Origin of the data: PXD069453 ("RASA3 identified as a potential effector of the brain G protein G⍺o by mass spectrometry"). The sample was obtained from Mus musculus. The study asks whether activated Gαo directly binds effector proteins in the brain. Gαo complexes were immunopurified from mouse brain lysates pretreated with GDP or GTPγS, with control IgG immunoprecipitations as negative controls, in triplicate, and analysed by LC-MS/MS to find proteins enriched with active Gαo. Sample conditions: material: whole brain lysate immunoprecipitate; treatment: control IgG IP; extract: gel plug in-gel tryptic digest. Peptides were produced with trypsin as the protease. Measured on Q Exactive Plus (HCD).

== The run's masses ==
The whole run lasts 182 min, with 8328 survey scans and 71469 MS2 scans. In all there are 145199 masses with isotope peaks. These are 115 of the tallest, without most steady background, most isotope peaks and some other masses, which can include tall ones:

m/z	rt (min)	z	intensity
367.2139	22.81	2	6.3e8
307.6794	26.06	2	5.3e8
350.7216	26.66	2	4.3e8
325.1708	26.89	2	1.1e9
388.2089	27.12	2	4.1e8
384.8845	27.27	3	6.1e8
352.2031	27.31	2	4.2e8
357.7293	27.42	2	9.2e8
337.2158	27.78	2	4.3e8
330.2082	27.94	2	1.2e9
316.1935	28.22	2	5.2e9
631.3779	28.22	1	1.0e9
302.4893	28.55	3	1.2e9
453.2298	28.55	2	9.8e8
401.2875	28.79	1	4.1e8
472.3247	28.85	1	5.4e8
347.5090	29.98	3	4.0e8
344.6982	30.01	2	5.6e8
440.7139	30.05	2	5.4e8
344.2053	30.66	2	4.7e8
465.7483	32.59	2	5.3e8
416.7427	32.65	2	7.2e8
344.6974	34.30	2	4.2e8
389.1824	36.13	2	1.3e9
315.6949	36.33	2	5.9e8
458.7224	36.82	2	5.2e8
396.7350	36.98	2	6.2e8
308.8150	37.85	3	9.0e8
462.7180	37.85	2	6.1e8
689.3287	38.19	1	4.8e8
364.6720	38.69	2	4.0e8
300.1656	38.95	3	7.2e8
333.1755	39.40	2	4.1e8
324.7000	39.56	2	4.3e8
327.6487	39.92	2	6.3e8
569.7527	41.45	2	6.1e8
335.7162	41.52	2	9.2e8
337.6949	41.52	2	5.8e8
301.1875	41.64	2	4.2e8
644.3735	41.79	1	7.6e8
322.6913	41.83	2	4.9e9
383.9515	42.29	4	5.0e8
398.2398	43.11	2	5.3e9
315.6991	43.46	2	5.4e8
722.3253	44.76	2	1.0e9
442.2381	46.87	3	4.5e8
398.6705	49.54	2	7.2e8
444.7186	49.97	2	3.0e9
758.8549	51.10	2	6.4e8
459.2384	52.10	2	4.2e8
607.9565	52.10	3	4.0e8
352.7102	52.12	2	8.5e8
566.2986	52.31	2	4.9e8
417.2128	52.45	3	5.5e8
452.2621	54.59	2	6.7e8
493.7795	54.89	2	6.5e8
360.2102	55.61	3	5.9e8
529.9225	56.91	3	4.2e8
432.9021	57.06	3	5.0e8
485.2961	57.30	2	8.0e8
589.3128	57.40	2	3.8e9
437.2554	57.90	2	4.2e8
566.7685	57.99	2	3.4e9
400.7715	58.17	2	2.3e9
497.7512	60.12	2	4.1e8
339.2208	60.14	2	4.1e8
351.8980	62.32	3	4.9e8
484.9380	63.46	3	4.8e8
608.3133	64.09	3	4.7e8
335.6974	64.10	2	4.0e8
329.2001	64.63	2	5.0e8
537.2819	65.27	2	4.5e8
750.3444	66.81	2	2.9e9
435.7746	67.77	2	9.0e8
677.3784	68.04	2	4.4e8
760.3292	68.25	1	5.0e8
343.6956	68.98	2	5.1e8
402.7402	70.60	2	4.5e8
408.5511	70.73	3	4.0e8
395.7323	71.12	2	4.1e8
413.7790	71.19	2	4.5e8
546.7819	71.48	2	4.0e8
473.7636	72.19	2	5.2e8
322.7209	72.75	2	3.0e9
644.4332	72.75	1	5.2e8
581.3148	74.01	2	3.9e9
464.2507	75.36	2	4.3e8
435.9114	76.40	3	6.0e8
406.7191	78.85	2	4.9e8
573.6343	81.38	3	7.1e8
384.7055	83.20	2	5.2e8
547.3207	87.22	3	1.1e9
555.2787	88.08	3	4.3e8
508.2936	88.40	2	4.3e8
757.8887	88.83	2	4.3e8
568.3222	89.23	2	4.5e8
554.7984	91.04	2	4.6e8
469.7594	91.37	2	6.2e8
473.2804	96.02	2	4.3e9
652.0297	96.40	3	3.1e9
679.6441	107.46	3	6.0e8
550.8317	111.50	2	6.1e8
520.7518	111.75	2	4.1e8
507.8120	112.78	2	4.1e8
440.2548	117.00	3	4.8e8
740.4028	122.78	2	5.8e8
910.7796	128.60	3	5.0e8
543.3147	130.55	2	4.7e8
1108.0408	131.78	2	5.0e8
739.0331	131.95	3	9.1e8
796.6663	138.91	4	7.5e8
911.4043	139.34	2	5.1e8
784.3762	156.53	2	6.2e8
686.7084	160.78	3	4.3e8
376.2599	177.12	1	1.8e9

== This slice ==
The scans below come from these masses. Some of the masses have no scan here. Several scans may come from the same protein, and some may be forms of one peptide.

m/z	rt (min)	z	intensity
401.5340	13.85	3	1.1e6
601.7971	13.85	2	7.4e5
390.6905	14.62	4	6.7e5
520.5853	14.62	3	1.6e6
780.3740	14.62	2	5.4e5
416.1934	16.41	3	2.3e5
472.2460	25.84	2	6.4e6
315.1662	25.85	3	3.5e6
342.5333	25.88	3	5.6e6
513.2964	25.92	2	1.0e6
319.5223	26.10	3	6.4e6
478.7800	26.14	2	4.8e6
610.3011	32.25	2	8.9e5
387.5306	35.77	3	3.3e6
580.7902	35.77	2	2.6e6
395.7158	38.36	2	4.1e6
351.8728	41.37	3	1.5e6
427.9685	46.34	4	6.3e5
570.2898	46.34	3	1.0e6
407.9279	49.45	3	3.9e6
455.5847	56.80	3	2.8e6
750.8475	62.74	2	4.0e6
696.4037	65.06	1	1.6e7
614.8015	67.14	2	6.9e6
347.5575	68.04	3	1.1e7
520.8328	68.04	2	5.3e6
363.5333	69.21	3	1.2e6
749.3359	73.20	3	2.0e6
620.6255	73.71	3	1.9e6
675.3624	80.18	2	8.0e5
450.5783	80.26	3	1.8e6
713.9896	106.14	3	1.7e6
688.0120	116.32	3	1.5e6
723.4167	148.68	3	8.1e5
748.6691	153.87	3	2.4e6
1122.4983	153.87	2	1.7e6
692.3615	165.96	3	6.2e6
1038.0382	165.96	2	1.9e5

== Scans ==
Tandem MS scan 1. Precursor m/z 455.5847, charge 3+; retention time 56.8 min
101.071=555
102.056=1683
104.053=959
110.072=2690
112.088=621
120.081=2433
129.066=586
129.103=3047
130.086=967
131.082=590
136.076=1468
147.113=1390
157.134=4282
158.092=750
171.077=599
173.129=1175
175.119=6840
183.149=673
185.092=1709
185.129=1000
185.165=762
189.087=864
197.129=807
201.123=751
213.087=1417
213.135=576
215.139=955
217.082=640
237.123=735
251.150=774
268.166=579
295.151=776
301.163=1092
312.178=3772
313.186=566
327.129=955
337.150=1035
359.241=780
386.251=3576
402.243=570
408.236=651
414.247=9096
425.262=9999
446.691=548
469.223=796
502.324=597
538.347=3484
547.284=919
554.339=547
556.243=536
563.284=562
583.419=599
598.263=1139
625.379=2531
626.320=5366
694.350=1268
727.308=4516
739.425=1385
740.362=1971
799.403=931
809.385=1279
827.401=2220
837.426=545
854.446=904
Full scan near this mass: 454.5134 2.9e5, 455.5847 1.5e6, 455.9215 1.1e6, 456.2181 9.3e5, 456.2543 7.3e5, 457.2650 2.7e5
Assignments: 175.119 [y1 +R]; 312.178 [y2 +H]; 425.262 [y3 +L]; 213.135 [y3++]; 538.347 [y4 +I]; 625.379 [y5 +S]; 739.425 [y6 +N]; 854.446 [y7 +D]; 301.163 [b3 +RGS]; 414.247 [b4 +L]; 626.320 [b6 +PD]; 740.362 [b7 +N]; 827.401 [b8 +S]; 158.092 [y1-NH3]; 295.151 [y2-NH3]; 408.236 [y3-NH3]; 837.426 [y7-NH3]; 809.385 [b8-H2O]; 386.251 [a4]; 799.403 [a8]; 173.129 [internal-SL-CO]; 185.092 [internal-PD-CO]; 201.123 [internal-SL]; 213.087 [internal-PD]; 251.150 [internal-LH]; 327.129 [internal-PDN]; 110.072 [imm H]; 112.088 [imm R-NH3]
Best match: RGSLPDNSILHR
Confidence in the match: very high, 99%
Other contenders: n/a

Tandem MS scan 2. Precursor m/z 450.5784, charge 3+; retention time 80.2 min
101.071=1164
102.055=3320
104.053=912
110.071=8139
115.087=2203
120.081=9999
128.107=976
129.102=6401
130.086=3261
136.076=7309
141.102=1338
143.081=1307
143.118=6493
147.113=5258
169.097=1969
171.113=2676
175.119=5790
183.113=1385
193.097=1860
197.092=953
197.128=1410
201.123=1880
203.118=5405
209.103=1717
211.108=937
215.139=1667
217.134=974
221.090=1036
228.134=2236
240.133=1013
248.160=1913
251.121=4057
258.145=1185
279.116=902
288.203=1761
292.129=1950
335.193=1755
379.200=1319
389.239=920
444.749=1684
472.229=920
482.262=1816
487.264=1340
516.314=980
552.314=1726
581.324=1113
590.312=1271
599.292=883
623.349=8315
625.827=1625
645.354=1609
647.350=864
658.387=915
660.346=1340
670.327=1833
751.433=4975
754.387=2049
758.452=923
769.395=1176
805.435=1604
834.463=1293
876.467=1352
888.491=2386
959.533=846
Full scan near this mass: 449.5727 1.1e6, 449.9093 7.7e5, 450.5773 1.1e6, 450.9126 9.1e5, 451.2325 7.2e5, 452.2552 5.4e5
Assignments: 147.113 [y1 +K]; 248.160 [y2 +T]; 335.193 [y3 +S]; 482.262 [y4 +F]; 581.324 [y5 +V]; 751.433 [y7 +GL]; 888.491 [y8 +H]; 444.749 [y8++]; 959.533 [y9 +A]; 590.312 [y11++ +GY]; 625.827 [y12++ +A]; 171.113 [b2 +VA]; 228.134 [b3 +G]; 599.292 [b6 +YAH]; 769.395 [b8 +GL]; 129.102 [y1-H2O]; 130.086 [y1-NH3]; 143.118 [a2]; 193.097 [internal-GY-CO]; 209.103 [internal-AH]; 221.090 [internal-GY]; 292.129 [internal-AGY]; 110.071 [imm H]; 120.081 [imm F]; 136.076 [imm Y]
Best match: VAGYAHGLVFSTK
Confidence in the match: very high, 99%
Other contenders: n/a

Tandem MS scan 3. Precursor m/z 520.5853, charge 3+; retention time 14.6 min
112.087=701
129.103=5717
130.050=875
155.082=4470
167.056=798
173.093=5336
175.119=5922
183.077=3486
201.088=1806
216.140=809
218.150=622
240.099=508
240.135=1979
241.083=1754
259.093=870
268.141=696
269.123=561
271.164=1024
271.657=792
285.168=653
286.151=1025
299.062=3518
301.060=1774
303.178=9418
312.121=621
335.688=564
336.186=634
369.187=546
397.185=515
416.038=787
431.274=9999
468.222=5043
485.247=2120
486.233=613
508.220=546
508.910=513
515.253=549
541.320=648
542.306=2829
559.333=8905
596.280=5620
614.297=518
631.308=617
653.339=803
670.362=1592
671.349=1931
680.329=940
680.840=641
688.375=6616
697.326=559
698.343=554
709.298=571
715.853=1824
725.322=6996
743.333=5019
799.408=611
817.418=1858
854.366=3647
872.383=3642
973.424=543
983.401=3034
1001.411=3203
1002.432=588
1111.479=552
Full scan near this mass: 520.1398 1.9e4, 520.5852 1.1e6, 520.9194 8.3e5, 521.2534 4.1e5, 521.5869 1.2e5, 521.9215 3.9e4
Assignments: 175.119 [y1 +R]; 303.178 [y2 +Q]; 431.274 [y3 +K]; 216.140 [y3++]; 559.333 [y4 +Q]; 688.375 [y5 +E]; 817.418 [y6 +E]; 715.853 [y11++]; 201.088 [b2 +EA]; 486.233 [b4 +ER]; 614.297 [b5 +Q]; 743.333 [b6 +E]; 872.383 [b7 +E]; 1001.411 [b8 +E]; 285.168 [y2-H2O]; 286.151 [y2-NH3]; 541.320 [y4-H2O]; 542.306 [y4-NH3]; 271.657 [y4-NH3++]; 670.362 [y5-H2O]; 671.349 [y5-NH3]; 335.688 [y5-H2O++]; 799.408 [y6-H2O]; 183.077 [b2-H2O]; 312.121 [b3-H2O]; 468.222 [b4-H2O]; 596.280 [b5-H2O]; 725.322 [b6-H2O]; 854.366 [b7-H2O]; 983.401 [b8-H2O]; 173.093 [a2]; 973.424 [a8]; 241.083 [internal-EE-H2O]; 259.093 [internal-EE]; 485.247 [internal-AERQ]; 112.087 [imm R-NH3]
Best match: EAERQEEEQKQR
Confidence in the match: very high, 99%
Other contenders: n/a

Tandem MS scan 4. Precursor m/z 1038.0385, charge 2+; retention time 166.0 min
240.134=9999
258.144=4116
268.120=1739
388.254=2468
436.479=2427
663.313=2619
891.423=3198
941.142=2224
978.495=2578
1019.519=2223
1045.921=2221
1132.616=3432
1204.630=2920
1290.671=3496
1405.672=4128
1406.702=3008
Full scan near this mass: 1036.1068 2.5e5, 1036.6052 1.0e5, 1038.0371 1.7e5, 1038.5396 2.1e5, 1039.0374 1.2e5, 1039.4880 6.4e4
Assignments: 388.254 [y3 +QIK]; 663.313 [y5 +C(+57.02)D]; 891.423 [y7 +DI]; 1019.519 [y8 +K]; 1290.671 [y11 +SAL]; 258.144 [b3 +ASV]; 240.134 [b3-H2O]
Best match: ASVVEALDSALKDIC(+57.02)DQIK
Confidence in the match: high, 90%
Other contenders: n/a

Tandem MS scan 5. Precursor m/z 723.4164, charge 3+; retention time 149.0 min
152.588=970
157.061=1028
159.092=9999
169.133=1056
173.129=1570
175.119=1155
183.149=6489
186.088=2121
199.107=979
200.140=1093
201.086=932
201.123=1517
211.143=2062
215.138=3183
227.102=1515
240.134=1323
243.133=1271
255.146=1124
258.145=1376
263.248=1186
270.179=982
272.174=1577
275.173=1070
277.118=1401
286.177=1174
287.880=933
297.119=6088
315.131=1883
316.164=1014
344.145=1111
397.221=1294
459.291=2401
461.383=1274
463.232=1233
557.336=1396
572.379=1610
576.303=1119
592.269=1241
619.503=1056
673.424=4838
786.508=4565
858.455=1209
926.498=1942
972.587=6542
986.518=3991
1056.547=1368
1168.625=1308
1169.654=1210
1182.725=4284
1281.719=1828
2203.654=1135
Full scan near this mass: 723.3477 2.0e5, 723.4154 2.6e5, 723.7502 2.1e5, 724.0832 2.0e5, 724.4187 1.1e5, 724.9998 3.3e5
Assignments: 275.173 [y2 +QK]; 459.291 [y4 +AL]; 572.379 [y5 +L]; 673.424 [y6 +T]; 786.508 [y7 +I]; 972.587 [y8 +W]; 1182.725 [y10 +PL]; 201.123 [b2 +VT]; 858.455 [b8]; 986.518 [b9 +Q]; 258.145 [y2-NH3]; 173.129 [a2]; 183.149 [internal-PL-CO]; 211.143 [internal-PL]; 215.138 [internal-IT]; 286.177 [internal-TLA]; 397.221 [internal-PLW]; 159.092 [imm W]
Best match: VTEKVETAQPLWITLALQK
Confidence in the match: very high, 99%
Other contenders: n/a

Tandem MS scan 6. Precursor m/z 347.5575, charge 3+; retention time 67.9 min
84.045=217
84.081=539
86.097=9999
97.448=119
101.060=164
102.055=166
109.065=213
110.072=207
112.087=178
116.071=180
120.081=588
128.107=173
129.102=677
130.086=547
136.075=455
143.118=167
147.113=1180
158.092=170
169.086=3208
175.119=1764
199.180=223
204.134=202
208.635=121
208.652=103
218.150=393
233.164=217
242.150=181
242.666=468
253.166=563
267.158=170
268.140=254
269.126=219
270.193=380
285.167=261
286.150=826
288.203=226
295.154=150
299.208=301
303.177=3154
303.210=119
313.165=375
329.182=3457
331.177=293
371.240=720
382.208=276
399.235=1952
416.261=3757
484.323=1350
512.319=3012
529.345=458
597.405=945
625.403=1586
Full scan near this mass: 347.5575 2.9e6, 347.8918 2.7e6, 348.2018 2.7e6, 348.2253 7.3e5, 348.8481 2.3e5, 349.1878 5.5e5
Assignments: 175.119 [y1 +R]; 303.177 [y2 +Q]; 416.261 [y3 +I]; 208.635 [y3++]; 529.345 [y4 +L]; 270.193 [b2 +LR]; 399.235 [b3 +E]; 512.319 [b4 +L]; 625.403 [b5 +L]; 158.092 [y1-NH3]; 285.167 [y2-H2O]; 286.150 [y2-NH3]; 253.166 [b2-NH3]; 382.208 [b3-NH3]; 371.240 [a3]; 484.323 [a4]; 597.405 [a5]; 242.150 [internal-IQ]; 84.045 [imm E-H2O]; 86.097 [imm L/I]; 102.055 [imm E]; 112.087 [imm R-NH3]
Best match: LRELLIQR
Confidence in the match: very high, 99%
Other contenders: n/a

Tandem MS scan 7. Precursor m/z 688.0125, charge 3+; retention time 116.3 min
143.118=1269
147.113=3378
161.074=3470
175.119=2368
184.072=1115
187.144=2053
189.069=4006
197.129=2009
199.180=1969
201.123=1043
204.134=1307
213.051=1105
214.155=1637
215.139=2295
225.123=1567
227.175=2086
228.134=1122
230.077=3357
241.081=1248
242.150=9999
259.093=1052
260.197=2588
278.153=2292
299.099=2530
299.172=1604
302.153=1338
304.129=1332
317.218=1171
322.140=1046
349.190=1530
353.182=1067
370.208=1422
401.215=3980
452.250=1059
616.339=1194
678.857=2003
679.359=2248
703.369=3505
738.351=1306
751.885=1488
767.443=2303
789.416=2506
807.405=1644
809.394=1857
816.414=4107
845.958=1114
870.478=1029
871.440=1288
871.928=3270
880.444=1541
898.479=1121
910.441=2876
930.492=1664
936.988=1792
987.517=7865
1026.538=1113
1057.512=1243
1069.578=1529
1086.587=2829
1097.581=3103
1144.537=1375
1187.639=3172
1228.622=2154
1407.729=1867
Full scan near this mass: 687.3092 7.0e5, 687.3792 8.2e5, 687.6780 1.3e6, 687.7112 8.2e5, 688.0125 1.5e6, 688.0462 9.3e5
Assignments: 147.113 [y1 +K]; 260.197 [y2 +L]; 751.885 [y12++]; 816.414 [y13++ +E]; 880.444 [y14++ +Q]; 936.988 [y15++ +L]; 189.069 [b2 +GM]; 302.153 [b3 +L]; 678.857 [y11-NH3++]; 807.405 [y13-H2O++]; 871.440 [y14-H2O++]; 871.928 [y14-NH3++]; 161.074 [a2]; 679.359 [y11-NH3++ isotope]
Best match: GMLQEEEEEAKRIEELK at M+1
Confidence in the match: high, 85%
Other contenders: other (very low, 15%)

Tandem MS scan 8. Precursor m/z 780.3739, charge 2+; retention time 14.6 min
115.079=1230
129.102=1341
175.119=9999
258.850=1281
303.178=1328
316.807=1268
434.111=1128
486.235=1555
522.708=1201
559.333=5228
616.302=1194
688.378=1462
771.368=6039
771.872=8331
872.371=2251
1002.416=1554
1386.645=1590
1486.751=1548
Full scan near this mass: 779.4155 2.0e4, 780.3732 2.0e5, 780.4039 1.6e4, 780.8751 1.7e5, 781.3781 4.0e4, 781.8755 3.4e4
Same neutral mass as scan 3, at another charge and at about the same time. Recurring here: scan 3's b4, b7, y1, y2, y4 and y5.
Assignments: 175.119 [y1 +R]; 303.178 [y2 +Q]; 559.333 [y4 +QK]; 688.378 [y5 +E]; 486.235 [b4]; 872.371 [b7 +QEE]; 771.368 [parent-H2O++]; 771.872 [parent-NH3++]
Best match: EAERQEEEQKQR
Confidence in the match: high, 90%
Other contenders: n/a

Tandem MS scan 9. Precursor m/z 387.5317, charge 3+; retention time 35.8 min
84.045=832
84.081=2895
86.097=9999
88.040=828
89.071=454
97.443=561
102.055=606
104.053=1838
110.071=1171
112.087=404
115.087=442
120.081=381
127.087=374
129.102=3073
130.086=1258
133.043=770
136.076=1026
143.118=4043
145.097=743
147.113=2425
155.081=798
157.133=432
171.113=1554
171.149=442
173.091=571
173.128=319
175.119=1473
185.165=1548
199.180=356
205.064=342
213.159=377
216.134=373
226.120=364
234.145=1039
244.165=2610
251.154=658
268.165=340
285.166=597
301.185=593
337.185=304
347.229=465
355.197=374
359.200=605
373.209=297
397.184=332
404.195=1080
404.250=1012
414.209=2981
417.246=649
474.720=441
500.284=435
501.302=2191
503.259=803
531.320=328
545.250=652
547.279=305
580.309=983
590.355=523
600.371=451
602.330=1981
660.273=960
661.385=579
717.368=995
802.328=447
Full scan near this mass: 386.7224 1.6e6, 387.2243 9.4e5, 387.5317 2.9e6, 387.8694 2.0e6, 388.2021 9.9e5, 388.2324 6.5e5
Assignments: 147.113 [y1 +K]; 234.145 [y2 +S]; 347.229 [y3 +L]; 404.250 [y4 +G]; 501.302 [y5 +P]; 251.154 [y5++]; 285.166 [b2 +RQ]; 414.209 [b3 +E]; 545.250 [b4 +M]; 660.273 [b5 +D]; 129.102 [y1-H2O]; 130.086 [y1-NH3]; 216.134 [y2-H2O]; 397.184 [b3-NH3]; 268.165 [internal-PGL]; 355.197 [internal-PGLS]; 84.045 [imm E-H2O]; 84.081 [imm K-NH3]; 86.097 [imm L/I]; 88.040 [imm D]; 102.055 [imm E]; 104.053 [imm M]; 112.087 [imm R-NH3]
Best match: RQEMDPGLSK
Confidence in the match: high, 90%
Other contenders: n/a

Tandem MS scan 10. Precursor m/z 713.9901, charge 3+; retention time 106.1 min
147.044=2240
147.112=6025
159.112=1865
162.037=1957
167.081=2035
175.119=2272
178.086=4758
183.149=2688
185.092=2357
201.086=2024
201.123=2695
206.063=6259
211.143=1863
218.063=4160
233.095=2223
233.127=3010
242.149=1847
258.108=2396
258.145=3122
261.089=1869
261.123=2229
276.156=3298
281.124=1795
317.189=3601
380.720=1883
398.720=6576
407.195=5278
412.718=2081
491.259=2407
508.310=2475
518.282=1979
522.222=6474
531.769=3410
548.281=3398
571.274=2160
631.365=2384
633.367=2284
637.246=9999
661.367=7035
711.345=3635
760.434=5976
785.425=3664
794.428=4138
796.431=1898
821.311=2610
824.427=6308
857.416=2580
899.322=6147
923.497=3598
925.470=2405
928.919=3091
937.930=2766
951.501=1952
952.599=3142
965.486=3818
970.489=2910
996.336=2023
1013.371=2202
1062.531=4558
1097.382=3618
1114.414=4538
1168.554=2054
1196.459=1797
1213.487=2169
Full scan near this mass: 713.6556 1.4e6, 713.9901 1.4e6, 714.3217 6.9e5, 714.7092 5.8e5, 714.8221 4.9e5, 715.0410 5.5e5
Assignments: none
Best match: no reliable match

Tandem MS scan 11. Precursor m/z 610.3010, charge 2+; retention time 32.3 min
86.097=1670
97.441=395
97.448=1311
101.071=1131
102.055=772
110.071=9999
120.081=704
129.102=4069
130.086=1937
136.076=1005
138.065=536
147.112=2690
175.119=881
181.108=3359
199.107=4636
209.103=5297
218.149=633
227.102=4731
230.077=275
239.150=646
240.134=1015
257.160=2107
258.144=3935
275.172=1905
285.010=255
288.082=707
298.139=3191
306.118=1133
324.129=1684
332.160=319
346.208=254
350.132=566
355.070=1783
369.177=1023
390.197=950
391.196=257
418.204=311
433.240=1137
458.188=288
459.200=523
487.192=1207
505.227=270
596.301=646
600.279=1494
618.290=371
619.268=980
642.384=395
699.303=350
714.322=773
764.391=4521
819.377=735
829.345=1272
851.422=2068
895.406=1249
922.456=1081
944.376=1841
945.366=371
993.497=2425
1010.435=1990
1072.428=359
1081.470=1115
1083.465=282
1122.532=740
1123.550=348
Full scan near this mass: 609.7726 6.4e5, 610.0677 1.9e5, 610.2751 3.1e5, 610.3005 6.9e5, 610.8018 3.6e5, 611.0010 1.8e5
Assignments: 147.112 [y1 +K]; 218.149 [y2 +A]; 346.208 [y3 +Q]; 433.240 [y4 +S]; 596.301 [y5 +Y]; 764.391 [y7 +PA]; 851.422 [y8 +S]; 922.456 [y9 +A]; 993.497 [y10 +A]; 1122.532 [y11 +E]; 227.102 [b2 +PE]; 298.139 [b3 +A]; 369.177 [b4 +A]; 129.102 [y1-H2O]; 130.086 [y1-NH3]; 199.107 [a2]; 332.160 [internal-PAY]; 618.290 [internal-PAYSQA]; 101.071 [imm Q]; 102.055 [imm E]; 136.076 [imm Y]
Best match: PEAASPAYSQAK
Confidence in the match: very high, 99%
Other contenders: n/a

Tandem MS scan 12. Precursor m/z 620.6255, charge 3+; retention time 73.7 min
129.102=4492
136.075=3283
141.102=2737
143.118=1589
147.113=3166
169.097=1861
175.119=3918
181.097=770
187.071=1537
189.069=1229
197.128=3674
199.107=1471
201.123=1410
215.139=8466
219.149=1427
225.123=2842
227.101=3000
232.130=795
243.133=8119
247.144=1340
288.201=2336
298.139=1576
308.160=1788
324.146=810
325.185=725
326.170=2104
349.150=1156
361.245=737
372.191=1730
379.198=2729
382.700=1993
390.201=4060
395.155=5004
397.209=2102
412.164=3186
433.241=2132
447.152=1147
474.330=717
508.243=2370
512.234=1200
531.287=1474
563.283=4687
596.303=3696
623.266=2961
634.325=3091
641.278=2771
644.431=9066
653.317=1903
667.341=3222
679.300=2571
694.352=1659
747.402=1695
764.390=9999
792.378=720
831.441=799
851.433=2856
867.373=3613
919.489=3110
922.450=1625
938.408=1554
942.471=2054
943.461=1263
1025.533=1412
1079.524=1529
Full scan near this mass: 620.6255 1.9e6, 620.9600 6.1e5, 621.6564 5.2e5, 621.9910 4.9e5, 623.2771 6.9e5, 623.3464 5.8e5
Against scan 11, the neutral mass is about 640.27 Da heavier. The peaks in common include scan 11's y1, y4, y5, y7 and y8. Moved by the same mass: scan 11's b2 to 867.373 (b8 here), b3 to 938.408 (b9 here).
Assignments: 147.113 [y1 +K]; 433.241 [y4 +SQA]; 596.303 [y5 +Y]; 667.341 [y6 +A]; 764.390 [y7 +P]; 382.700 [y7++]; 851.433 [y8 +S]; 227.101 [b2 +EP]; 298.139 [b3 +A]; 641.278 [b6 +DLD]; 867.373 [b8 +PE]; 938.408 [b9 +A]; 129.102 [y1-H2O]; 201.123 [y2-NH3]; 395.155 [b4-H2O]; 508.243 [b5-H2O]; 623.266 [b6-H2O]; 199.107 [a2]; 326.170 [internal-LDP]; 397.209 [internal-PADL]; 512.234 [internal-PADLD]; 136.075 [imm Y]
Best match: EPADLDPEAASPAYSQAK
Confidence in the match: very high, 99%
Other contenders: n/a

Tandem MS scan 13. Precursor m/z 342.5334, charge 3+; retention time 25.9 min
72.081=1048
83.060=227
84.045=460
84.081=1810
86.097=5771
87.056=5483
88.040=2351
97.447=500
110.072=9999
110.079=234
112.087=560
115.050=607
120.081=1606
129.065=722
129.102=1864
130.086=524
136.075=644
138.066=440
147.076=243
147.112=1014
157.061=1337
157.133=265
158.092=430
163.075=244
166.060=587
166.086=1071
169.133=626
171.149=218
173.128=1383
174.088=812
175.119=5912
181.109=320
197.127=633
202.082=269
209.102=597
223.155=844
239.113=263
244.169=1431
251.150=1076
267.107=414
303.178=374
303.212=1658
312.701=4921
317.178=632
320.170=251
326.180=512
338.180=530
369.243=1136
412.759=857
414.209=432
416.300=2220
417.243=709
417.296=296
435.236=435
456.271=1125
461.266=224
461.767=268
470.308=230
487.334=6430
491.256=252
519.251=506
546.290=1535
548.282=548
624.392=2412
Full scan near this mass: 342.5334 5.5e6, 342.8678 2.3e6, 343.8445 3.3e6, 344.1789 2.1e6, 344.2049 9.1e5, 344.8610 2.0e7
Assignments: 175.119 [y1 +R]; 303.212 [y2 +K]; 416.300 [y3 +L]; 487.334 [y4 +A]; 244.169 [y4++]; 624.392 [y5 +H]; 312.701 [y5++]; 369.243 [y6++ +L]; 412.759 [y7++ +S]; 456.271 [y8++ +S]; 202.082 [b2 +NS]; 158.092 [y1-NH3]; 470.308 [y4-NH3]; 87.056 [a1]; 174.088 [a2]; 181.109 [internal-HA-CO]; 209.102 [internal-HA]; 223.155 [internal-LH-CO]; 251.150 [internal-LH]; 320.170 [internal-SLH-H2O]; 338.180 [internal-SLH]; 84.081 [imm K-NH3]; 86.097 [imm L/I]; 110.072 [imm H]; 112.087 [imm R-NH3]
Best match: NSSLHALKR
Confidence in the match: very high, 99%
Other contenders: n/a

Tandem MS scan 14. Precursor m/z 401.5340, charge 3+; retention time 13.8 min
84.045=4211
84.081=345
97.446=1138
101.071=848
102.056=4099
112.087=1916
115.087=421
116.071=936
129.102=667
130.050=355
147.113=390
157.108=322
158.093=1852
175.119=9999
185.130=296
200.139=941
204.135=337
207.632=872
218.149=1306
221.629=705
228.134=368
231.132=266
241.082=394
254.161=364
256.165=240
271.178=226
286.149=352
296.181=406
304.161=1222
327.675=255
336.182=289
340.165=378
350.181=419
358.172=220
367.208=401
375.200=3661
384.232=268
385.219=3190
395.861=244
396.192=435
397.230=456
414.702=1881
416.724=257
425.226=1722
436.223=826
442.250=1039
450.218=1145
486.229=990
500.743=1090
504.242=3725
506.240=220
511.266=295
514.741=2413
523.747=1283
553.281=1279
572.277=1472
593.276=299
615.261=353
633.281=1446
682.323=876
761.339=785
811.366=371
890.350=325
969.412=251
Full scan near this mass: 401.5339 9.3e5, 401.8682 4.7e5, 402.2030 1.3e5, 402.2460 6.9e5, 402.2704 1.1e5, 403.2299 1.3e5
Assignments: 175.119 [y1 +R]; 304.161 [y2 +E]; 375.200 [y3 +A]; 504.242 [y4 +E]; 633.281 [y5 +E]; 761.339 [y6 +Q]; 523.747 [y8++ +RE]; 157.108 [b2++ +RR]; 442.250 [b3 +E]; 221.629 [b3++]; 350.181 [b5++ +QE]; 414.702 [b6++ +E]; 450.218 [b7++ +A]; 514.741 [b8++ +E]; 158.093 [y1-NH3]; 286.149 [y2-H2O]; 358.172 [y3-NH3]; 486.229 [y4-H2O]; 296.181 [b2-NH3]; 425.226 [b3-NH3]; 553.281 [b4-NH3]; 682.323 [b5-NH3]; 811.366 [b6-NH3]; 395.861 [parent-NH3+++]; 84.045 [imm E-H2O]; 101.071 [imm Q]; 102.056 [imm E]; 112.087 [imm R-NH3]
Best match: RREQEEAER
Confidence in the match: very high, 99%
Other contenders: n/a

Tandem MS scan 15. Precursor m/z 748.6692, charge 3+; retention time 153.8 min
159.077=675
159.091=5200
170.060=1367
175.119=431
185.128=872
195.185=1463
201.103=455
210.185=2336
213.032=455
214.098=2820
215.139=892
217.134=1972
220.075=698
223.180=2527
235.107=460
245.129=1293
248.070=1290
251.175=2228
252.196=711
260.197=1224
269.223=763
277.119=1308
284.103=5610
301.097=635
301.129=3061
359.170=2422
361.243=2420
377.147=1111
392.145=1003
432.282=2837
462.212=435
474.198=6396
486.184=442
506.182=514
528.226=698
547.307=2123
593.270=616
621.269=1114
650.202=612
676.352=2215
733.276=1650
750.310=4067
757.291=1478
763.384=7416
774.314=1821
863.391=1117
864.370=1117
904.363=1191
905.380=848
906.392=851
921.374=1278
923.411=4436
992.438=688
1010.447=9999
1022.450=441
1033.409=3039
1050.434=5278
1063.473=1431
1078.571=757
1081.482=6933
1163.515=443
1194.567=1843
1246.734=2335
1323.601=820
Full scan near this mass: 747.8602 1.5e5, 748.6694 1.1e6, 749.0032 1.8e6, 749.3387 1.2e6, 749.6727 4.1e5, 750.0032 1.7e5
Assignments: 260.197 [y2 +IK]; 361.243 [y3 +T]; 432.282 [y4 +A]; 547.307 [y5 +D]; 676.352 [y6 +E]; 763.384 [y7 +S]; 923.411 [y8 +C(+57.02)]; 462.212 [y8++]; 1010.447 [y9 +S]; 1081.482 [y10 +A]; 1194.567 [y11 +I]; 1323.601 [y12 +E]; 301.129 [b2 +WN]; 774.314 [b6]; 1050.434 [b8 +FE]; 1163.515 [b9 +I]; 906.392 [y8-NH3]; 992.438 [y9-H2O]; 1063.473 [y10-H2O]; 284.103 [b2-NH3]; 528.226 [b4-NH3]; 757.291 [b6-NH3]; 904.363 [b7-NH3]; 1033.409 [b8-NH3]; 159.077 [internal-AS]; 185.128 [internal-IA]; 215.139 [internal-TI]; 217.134 [internal-PF-CO]; 220.075 [internal-SC(+57.02)-CO]; 245.129 [internal-PF]; 248.070 [internal-SC(+57.02)]; 277.119 [internal-FE]; 359.170 [internal-NPF]; 377.147 [internal-FND]; 392.145 [internal-DFE]; 474.198 [internal-PFND]; 621.269 [internal-PFNDF]; 750.310 [internal-PFNDFE]; 159.091 [imm W]
Best match: WNPFNDFEIASC(+57.02)SEDATIK
Confidence in the match: very high, 99%
Other contenders: n/a

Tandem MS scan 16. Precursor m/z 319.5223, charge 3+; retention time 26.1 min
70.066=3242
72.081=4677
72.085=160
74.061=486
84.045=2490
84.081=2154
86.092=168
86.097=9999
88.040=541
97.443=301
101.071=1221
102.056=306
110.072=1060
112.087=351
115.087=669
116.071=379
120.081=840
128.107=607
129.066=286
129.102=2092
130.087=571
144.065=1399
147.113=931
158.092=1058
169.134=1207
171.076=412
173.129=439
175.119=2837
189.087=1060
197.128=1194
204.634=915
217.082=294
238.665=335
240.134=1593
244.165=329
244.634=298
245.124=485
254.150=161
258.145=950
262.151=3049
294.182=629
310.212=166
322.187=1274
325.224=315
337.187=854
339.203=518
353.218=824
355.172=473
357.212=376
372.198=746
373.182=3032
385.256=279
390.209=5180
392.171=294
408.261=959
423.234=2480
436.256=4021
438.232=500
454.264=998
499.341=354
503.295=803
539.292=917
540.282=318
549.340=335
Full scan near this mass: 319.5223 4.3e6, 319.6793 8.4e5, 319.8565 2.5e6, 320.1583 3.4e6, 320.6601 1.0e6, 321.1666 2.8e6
Assignments: 175.119 [y1 +R]; 262.151 [y2 +S]; 390.209 [y3 +Q]; 503.295 [y4 +L]; 258.145 [b2 +EK]; 454.264 [b4 +PV]; 158.092 [y1-NH3]; 245.124 [y2-NH3]; 372.198 [y3-H2O]; 373.182 [y3-NH3]; 240.134 [b2-H2O]; 337.187 [b3-H2O]; 436.256 [b4-H2O]; 549.340 [b5-H2O]; 339.203 [b6-H2O++]; 102.056 [a1]; 169.134 [internal-PV-CO]; 197.128 [internal-PV]; 310.212 [internal-PVL]; 325.224 [internal-KPV]; 70.066 [imm P]; 72.081 [imm V]; 84.045 [imm E-H2O]; 84.081 [imm K-NH3]; 86.097 [imm L/I]; 101.071 [imm Q]; 112.087 [imm R-NH3]
Best match: EKPVLQSR
Confidence in the match: very high, 99%
Other contenders: n/a

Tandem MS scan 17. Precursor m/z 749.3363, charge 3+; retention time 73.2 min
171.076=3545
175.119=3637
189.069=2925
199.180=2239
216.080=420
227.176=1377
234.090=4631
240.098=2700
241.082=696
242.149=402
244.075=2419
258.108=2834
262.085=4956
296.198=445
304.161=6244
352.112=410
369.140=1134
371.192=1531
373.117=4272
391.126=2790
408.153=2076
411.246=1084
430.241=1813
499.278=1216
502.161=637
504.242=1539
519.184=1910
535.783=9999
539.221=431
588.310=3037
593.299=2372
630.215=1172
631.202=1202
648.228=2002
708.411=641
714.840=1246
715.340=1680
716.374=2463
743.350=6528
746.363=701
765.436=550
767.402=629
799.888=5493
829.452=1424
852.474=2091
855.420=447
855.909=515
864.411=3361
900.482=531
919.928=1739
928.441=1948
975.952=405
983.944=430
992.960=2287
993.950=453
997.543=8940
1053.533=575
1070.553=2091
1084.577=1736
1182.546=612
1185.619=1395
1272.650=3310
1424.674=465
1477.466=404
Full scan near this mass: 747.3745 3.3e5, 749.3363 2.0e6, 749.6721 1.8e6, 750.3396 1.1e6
Assignments: 175.119 [y1 +R]; 304.161 [y2 +E]; 504.242 [y4 +AE]; 746.363 [y6 +LE]; 1070.553 [y9 +PAR]; 535.783 [y9++]; 593.299 [y10++ +D]; 714.840 [y13++ +GAD]; 743.350 [y14++ +G]; 799.888 [y15++ +L]; 864.411 [y16++ +E]; 928.441 [y17++ +Q]; 992.960 [y18++ +E]; 262.085 [b2 +C(+57.02)T]; 391.126 [b3 +E]; 519.184 [b4 +Q]; 648.228 [b5 +E]; 1053.533 [y9-NH3]; 855.909 [y16-NH3++]; 919.928 [y17-NH3++]; 983.944 [y18-H2O++]; 244.075 [b2-H2O]; 373.117 [b3-H2O]; 502.161 [b4-NH3]; 630.215 [b5-H2O]; 631.202 [b5-NH3]; 234.090 [a2]; 240.098 [internal-EQ-H2O]; 258.108 [internal-EQ]; 371.192 [internal-QEL]; 715.340 [y13++ isotope]
Best match: C(+57.02)TEQELGGADDPARLEAEER
Confidence in the match: very high, 99%
Other contenders: n/a

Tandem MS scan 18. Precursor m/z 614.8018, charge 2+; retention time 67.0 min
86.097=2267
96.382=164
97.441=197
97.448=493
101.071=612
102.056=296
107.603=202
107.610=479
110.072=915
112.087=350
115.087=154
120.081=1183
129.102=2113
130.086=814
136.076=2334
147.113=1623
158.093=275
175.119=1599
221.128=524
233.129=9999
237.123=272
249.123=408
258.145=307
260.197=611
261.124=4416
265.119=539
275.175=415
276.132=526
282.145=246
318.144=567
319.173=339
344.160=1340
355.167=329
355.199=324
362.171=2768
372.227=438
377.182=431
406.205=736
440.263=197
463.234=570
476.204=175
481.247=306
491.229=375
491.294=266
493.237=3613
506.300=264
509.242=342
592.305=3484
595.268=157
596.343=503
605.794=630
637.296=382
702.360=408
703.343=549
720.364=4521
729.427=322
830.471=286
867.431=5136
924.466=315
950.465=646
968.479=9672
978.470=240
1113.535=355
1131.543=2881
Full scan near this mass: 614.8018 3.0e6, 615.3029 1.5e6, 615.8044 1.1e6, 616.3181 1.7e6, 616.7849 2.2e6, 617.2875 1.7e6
Assignments: 175.119 [y1 +R]; 319.173 [y3 +GS]; 406.205 [y4 +S]; 493.237 [y5 +S]; 592.305 [y6 +V]; 720.364 [y7 +Q]; 867.431 [y8 +F]; 968.479 [y9 +T]; 1131.543 [y10 +Y]; 261.124 [b2 +PY]; 362.171 [b3 +T]; 509.242 [b4 +F]; 637.296 [b5 +Q]; 158.093 [y1-NH3]; 702.360 [y7-H2O]; 703.343 [y7-NH3]; 950.465 [y9-H2O]; 1113.535 [y10-H2O]; 344.160 [b3-H2O]; 491.229 [b4-H2O]; 233.129 [a2]; 481.247 [a4]; 605.794 [parent-H2O++]; 221.128 [internal-TF-CO]; 237.123 [internal-YT-CO]; 249.123 [internal-TF]; 265.119 [internal-YT]; 276.132 [internal-FQ]; 377.182 [internal-TFQ]; 101.071 [imm Q]; 112.087 [imm R-NH3]; 120.081 [imm F]; 136.076 [imm Y]
Best match: PYTFQVSSGSR
Confidence in the match: very high, 99%
Other contenders: n/a

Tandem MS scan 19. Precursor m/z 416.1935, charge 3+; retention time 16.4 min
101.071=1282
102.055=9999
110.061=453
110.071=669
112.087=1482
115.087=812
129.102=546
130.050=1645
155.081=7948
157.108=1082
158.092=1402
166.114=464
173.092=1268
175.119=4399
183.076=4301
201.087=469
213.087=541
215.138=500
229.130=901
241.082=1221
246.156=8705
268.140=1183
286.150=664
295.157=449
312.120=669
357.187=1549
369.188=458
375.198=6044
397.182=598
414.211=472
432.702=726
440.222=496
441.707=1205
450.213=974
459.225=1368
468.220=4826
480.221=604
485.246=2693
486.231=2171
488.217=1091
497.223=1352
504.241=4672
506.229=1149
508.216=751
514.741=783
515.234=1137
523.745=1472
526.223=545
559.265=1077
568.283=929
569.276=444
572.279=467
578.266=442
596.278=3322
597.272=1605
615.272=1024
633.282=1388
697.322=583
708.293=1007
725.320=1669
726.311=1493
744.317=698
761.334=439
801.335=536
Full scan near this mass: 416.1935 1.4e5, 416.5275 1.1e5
Assignments: 175.119 [y1 +R]; 246.156 [y2 +A]; 375.198 [y3 +E]; 504.241 [y4 +E]; 633.282 [y5 +E]; 761.334 [y6 +Q]; 459.225 [y7++ +R]; 523.745 [y8++ +E]; 559.265 [y9++ +A]; 201.087 [b2 +EA]; 486.231 [b4 +ER]; 157.108 [y1-H2O]; 158.092 [y1-NH3]; 229.130 [y2-NH3]; 357.187 [y3-H2O]; 615.272 [y5-H2O]; 744.317 [y6-NH3]; 514.741 [y8-H2O++]; 515.234 [y8-NH3++]; 183.076 [b2-H2O]; 312.120 [b3-H2O]; 468.220 [b4-H2O]; 596.278 [b5-H2O]; 725.320 [b6-H2O]; 726.311 [b6-NH3]; 102.055 [a1]; 173.092 [a2]; 268.140 [internal-ER-H2O]; 286.150 [internal-ER]; 414.211 [internal-ERQ]; 485.246 [internal-AERQ]; 101.071 [imm Q]; 112.087 [imm R-NH3]
Best match: EAERQEEEAR
Confidence in the match: very high, 99%
Other contenders: n/a

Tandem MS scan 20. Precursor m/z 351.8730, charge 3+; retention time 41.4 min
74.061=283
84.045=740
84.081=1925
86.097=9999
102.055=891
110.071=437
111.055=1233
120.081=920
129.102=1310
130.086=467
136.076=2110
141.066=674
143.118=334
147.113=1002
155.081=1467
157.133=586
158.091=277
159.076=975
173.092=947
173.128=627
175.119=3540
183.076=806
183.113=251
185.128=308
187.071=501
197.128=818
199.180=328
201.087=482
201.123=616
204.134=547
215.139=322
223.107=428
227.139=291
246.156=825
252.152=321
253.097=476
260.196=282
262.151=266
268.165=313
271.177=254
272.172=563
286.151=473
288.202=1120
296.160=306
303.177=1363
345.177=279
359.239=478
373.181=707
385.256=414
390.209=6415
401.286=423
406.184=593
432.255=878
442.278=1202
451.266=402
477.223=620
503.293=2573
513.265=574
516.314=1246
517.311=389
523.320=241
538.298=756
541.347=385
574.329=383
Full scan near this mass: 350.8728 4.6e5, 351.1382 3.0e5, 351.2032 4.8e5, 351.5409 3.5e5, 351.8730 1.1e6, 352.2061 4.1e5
Assignments: 175.119 [y1 +R]; 288.202 [y2 +L]; 385.256 [y3 +P]; 442.278 [y4 +G]; 541.347 [y5 +V]; 271.177 [y5++]; 345.177 [b3 +KSE]; 173.092 [b3++]; 513.265 [b5 +PA]; 158.091 [y1-NH3]; 268.165 [internal-PAV]; 84.045 [imm E-H2O]; 84.081 [imm K-NH3]; 86.097 [imm L/I]; 102.055 [imm E]
Best match: KSEPAVGPLR
Confidence in the match: very high, 99%
Other contenders: n/a

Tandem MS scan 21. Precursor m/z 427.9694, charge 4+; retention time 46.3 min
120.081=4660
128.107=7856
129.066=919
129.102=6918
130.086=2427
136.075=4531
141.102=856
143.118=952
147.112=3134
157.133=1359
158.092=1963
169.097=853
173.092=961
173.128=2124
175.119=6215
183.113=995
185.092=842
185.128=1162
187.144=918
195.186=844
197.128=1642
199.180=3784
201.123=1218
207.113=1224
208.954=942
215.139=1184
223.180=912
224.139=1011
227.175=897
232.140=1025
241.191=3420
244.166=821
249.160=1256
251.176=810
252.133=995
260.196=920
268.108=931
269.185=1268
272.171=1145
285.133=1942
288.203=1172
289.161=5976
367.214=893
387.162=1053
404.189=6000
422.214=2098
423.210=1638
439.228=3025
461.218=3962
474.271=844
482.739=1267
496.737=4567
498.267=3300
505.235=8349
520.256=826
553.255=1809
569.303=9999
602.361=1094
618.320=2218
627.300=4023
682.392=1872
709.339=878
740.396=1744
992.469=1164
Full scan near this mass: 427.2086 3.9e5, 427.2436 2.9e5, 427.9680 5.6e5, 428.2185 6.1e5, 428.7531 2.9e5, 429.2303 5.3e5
Assignments: 175.119 [y1 +R]; 232.140 [y2 +G]; 289.161 [y3 +G]; 404.189 [y4 +N(+0.98)]; 505.235 [y5 +T]; 618.320 [y6 +I]; 285.133 [b2 +FH]; 461.218 [b8++]; 992.469 [b9 +A]; 496.737 [b9++]; 158.092 [y1-NH3]; 387.162 [y4-NH3]; 120.081 [imm F]
Best match: FHQLHGSNAVITN(+0.98)GGR
Confidence in the match: very high, 99%
Other contenders: n/a

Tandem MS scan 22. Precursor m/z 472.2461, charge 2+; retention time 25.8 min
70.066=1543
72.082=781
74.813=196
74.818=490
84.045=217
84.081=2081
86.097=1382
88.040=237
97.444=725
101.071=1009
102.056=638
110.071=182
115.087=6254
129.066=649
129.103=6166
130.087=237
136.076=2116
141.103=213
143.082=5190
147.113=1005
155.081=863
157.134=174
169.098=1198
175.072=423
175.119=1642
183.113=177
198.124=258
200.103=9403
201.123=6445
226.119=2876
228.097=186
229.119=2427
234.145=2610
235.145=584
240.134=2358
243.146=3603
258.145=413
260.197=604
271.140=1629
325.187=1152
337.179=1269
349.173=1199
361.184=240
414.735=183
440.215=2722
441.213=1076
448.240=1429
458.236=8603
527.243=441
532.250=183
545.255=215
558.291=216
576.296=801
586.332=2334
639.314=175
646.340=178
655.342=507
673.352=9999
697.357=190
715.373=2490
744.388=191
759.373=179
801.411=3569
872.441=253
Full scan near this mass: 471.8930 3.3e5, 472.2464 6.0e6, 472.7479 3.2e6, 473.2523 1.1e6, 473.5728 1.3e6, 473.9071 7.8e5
Assignments: 175.119 [y1 +R]; 361.184 [y3 +GE]; 458.236 [y4 +P]; 586.332 [y5 +K]; 715.373 [y6 +E]; 414.735 [y7++ +L]; 229.119 [b2 +DL]; 441.213 [y4-NH3]; 697.357 [y6-H2O]; 88.040 [a1]; 201.123 [a2]; 70.066 [imm P]; 84.045 [imm E-H2O]; 84.081 [imm K-NH3]; 86.097 [imm L/I]; 102.056 [imm E]
Best match: DLEKPGER
Confidence in the match: very high, 99%
Other contenders: n/a

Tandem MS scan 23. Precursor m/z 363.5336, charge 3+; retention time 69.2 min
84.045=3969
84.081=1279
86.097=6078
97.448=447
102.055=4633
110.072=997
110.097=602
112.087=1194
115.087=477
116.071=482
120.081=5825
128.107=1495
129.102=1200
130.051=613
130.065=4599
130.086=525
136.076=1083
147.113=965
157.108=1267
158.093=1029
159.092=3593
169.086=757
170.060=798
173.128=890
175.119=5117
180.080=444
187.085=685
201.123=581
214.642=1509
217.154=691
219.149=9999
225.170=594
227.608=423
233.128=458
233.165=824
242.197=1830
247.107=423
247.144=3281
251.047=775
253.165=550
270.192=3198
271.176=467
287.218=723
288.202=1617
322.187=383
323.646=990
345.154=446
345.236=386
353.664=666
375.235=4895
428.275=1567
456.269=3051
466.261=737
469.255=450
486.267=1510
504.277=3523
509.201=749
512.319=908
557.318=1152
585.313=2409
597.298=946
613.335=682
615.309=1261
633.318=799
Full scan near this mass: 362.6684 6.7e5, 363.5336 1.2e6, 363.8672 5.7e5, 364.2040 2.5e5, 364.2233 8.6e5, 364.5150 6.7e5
Assignments: 175.119 [y1 +R]; 288.202 [y2 +L]; 375.235 [y3 +S]; 504.277 [y4 +E]; 633.318 [y5 +E]; 270.192 [b2 +RL]; 456.269 [b3 +W]; 585.313 [b4 +E]; 157.108 [y1-H2O]; 158.093 [y1-NH3]; 271.176 [y2-NH3]; 486.267 [y4-H2O]; 615.309 [y5-H2O]; 253.165 [b2-NH3]; 242.197 [a2]; 428.275 [a3]; 557.318 [a4]; 84.045 [imm E-H2O]; 86.097 [imm L/I]; 102.055 [imm E]; 112.087 [imm R-NH3]; 159.092 [imm W]
Best match: RLWEESLR
Confidence in the match: very high, 99%
Other contenders: n/a

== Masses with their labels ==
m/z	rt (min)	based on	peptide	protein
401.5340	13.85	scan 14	RREQEEAER	Cracd
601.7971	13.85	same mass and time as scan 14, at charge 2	RREQEEAER	Cracd
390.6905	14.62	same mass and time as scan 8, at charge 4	EAERQEEEQKQR	Cracd
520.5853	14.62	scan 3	EAERQEEEQKQR	Cracd
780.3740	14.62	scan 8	EAERQEEEQKQR	Cracd
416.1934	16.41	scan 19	EAERQEEEAR	Cracd
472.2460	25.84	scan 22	DLEKPGER	Cracd
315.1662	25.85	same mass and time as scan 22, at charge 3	DLEKPGER	Cracd
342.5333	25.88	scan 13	NSSLHALKR	Sorbs2
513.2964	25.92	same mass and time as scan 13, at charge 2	NSSLHALKR	Sorbs2
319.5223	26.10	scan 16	EKPVLQSR	Cracd
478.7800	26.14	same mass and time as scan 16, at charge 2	EKPVLQSR	Cracd
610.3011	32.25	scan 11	PEAASPAYSQAK	Myo18a (or a close relative)
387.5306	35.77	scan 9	RQEMDPGLSK	Sorbs2
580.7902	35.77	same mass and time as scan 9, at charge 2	RQEMDPGLSK	Sorbs2
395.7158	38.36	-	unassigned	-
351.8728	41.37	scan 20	KSEPAVGPLR	Sorbs2
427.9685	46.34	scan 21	FHQLHGSNAVITN(+0.98)GGR	Neurl4
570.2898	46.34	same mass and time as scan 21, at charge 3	FHQLHGSNAVITN(+0.98)GGR	Neurl4
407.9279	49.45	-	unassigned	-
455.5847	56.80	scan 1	RGSLPDNSILHR	Sorbs2
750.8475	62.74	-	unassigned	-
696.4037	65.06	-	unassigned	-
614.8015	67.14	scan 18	PYTFQVSSGSR	Cracd
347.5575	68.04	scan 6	LRELLIQR	Coro2a
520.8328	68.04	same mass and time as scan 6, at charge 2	LRELLIQR	Coro2a
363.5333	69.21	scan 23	RLWEESLR	Cracd
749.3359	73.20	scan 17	C(+57.02)TEQELGGADDPARLEAEER	Cracd
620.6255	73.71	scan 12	EPADLDPEAASPAYSQAK	Myo18a
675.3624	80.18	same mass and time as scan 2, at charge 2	VAGYAHGLVFSTK	Neurl4
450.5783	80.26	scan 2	VAGYAHGLVFSTK	Neurl4
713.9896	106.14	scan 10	unassigned	-
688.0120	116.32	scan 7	GMLQEEEEEAKRIEELK at M+1	Cracd
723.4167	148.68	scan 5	VTEKVETAQPLWITLALQK	Cracd
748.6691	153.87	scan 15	WNPFNDFEIASC(+57.02)SEDATIK	Coro2a
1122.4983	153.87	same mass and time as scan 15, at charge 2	WNPFNDFEIASC(+57.02)SEDATIK	Coro2a
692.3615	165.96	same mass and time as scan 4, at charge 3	ASVVEALDSALKDIC(+57.02)DQIK	Sorbs2
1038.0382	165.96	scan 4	ASVVEALDSALKDIC(+57.02)DQIK	Sorbs2

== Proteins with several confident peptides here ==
- Scans 1, 4, 9, 13 and 20: 5 peptides of Sorbin and SH3 domain-containing protein 2 (Sorbs2, Q3UTJ2). These scans cover residues 338-347, 766-775, 804-822, 827-838 and 851-859 of its 1180 residues.
- Scans 2 and 21: 2 peptides of Neuralized-like protein 4 (Neurl4, Q5NCX5). These scans cover residues 721-736 and 938-950 of its 1563 residues.
- Scans 3, 5, 7, 8, 14, 16, 17, 18, 19, 22 and 23: 10 peptides of Capping protein-inhibiting regulator of actin dynamics (Cracd, Q5PR69). These scans cover residues 259-266, 316-344, 353-374, 462-478, 515-522, 616-626, 1121-1128 and 1136-1154 of its 1291 residues.
- Scans 6 and 15: 2 peptides of Coronin-2A (Coro2a, Q8C0P5). These scans cover residues 90-108 and 496-503 of its 524 residues.
- Scans 11 and 12: 2 peptides of Isoform 6 of Unconventional myosin-XVIIIa (Myo18a, Q9JMH9-6). These scans cover residues 330-347 of its 2062 residues. 1 of the peptides could also come from a close relative.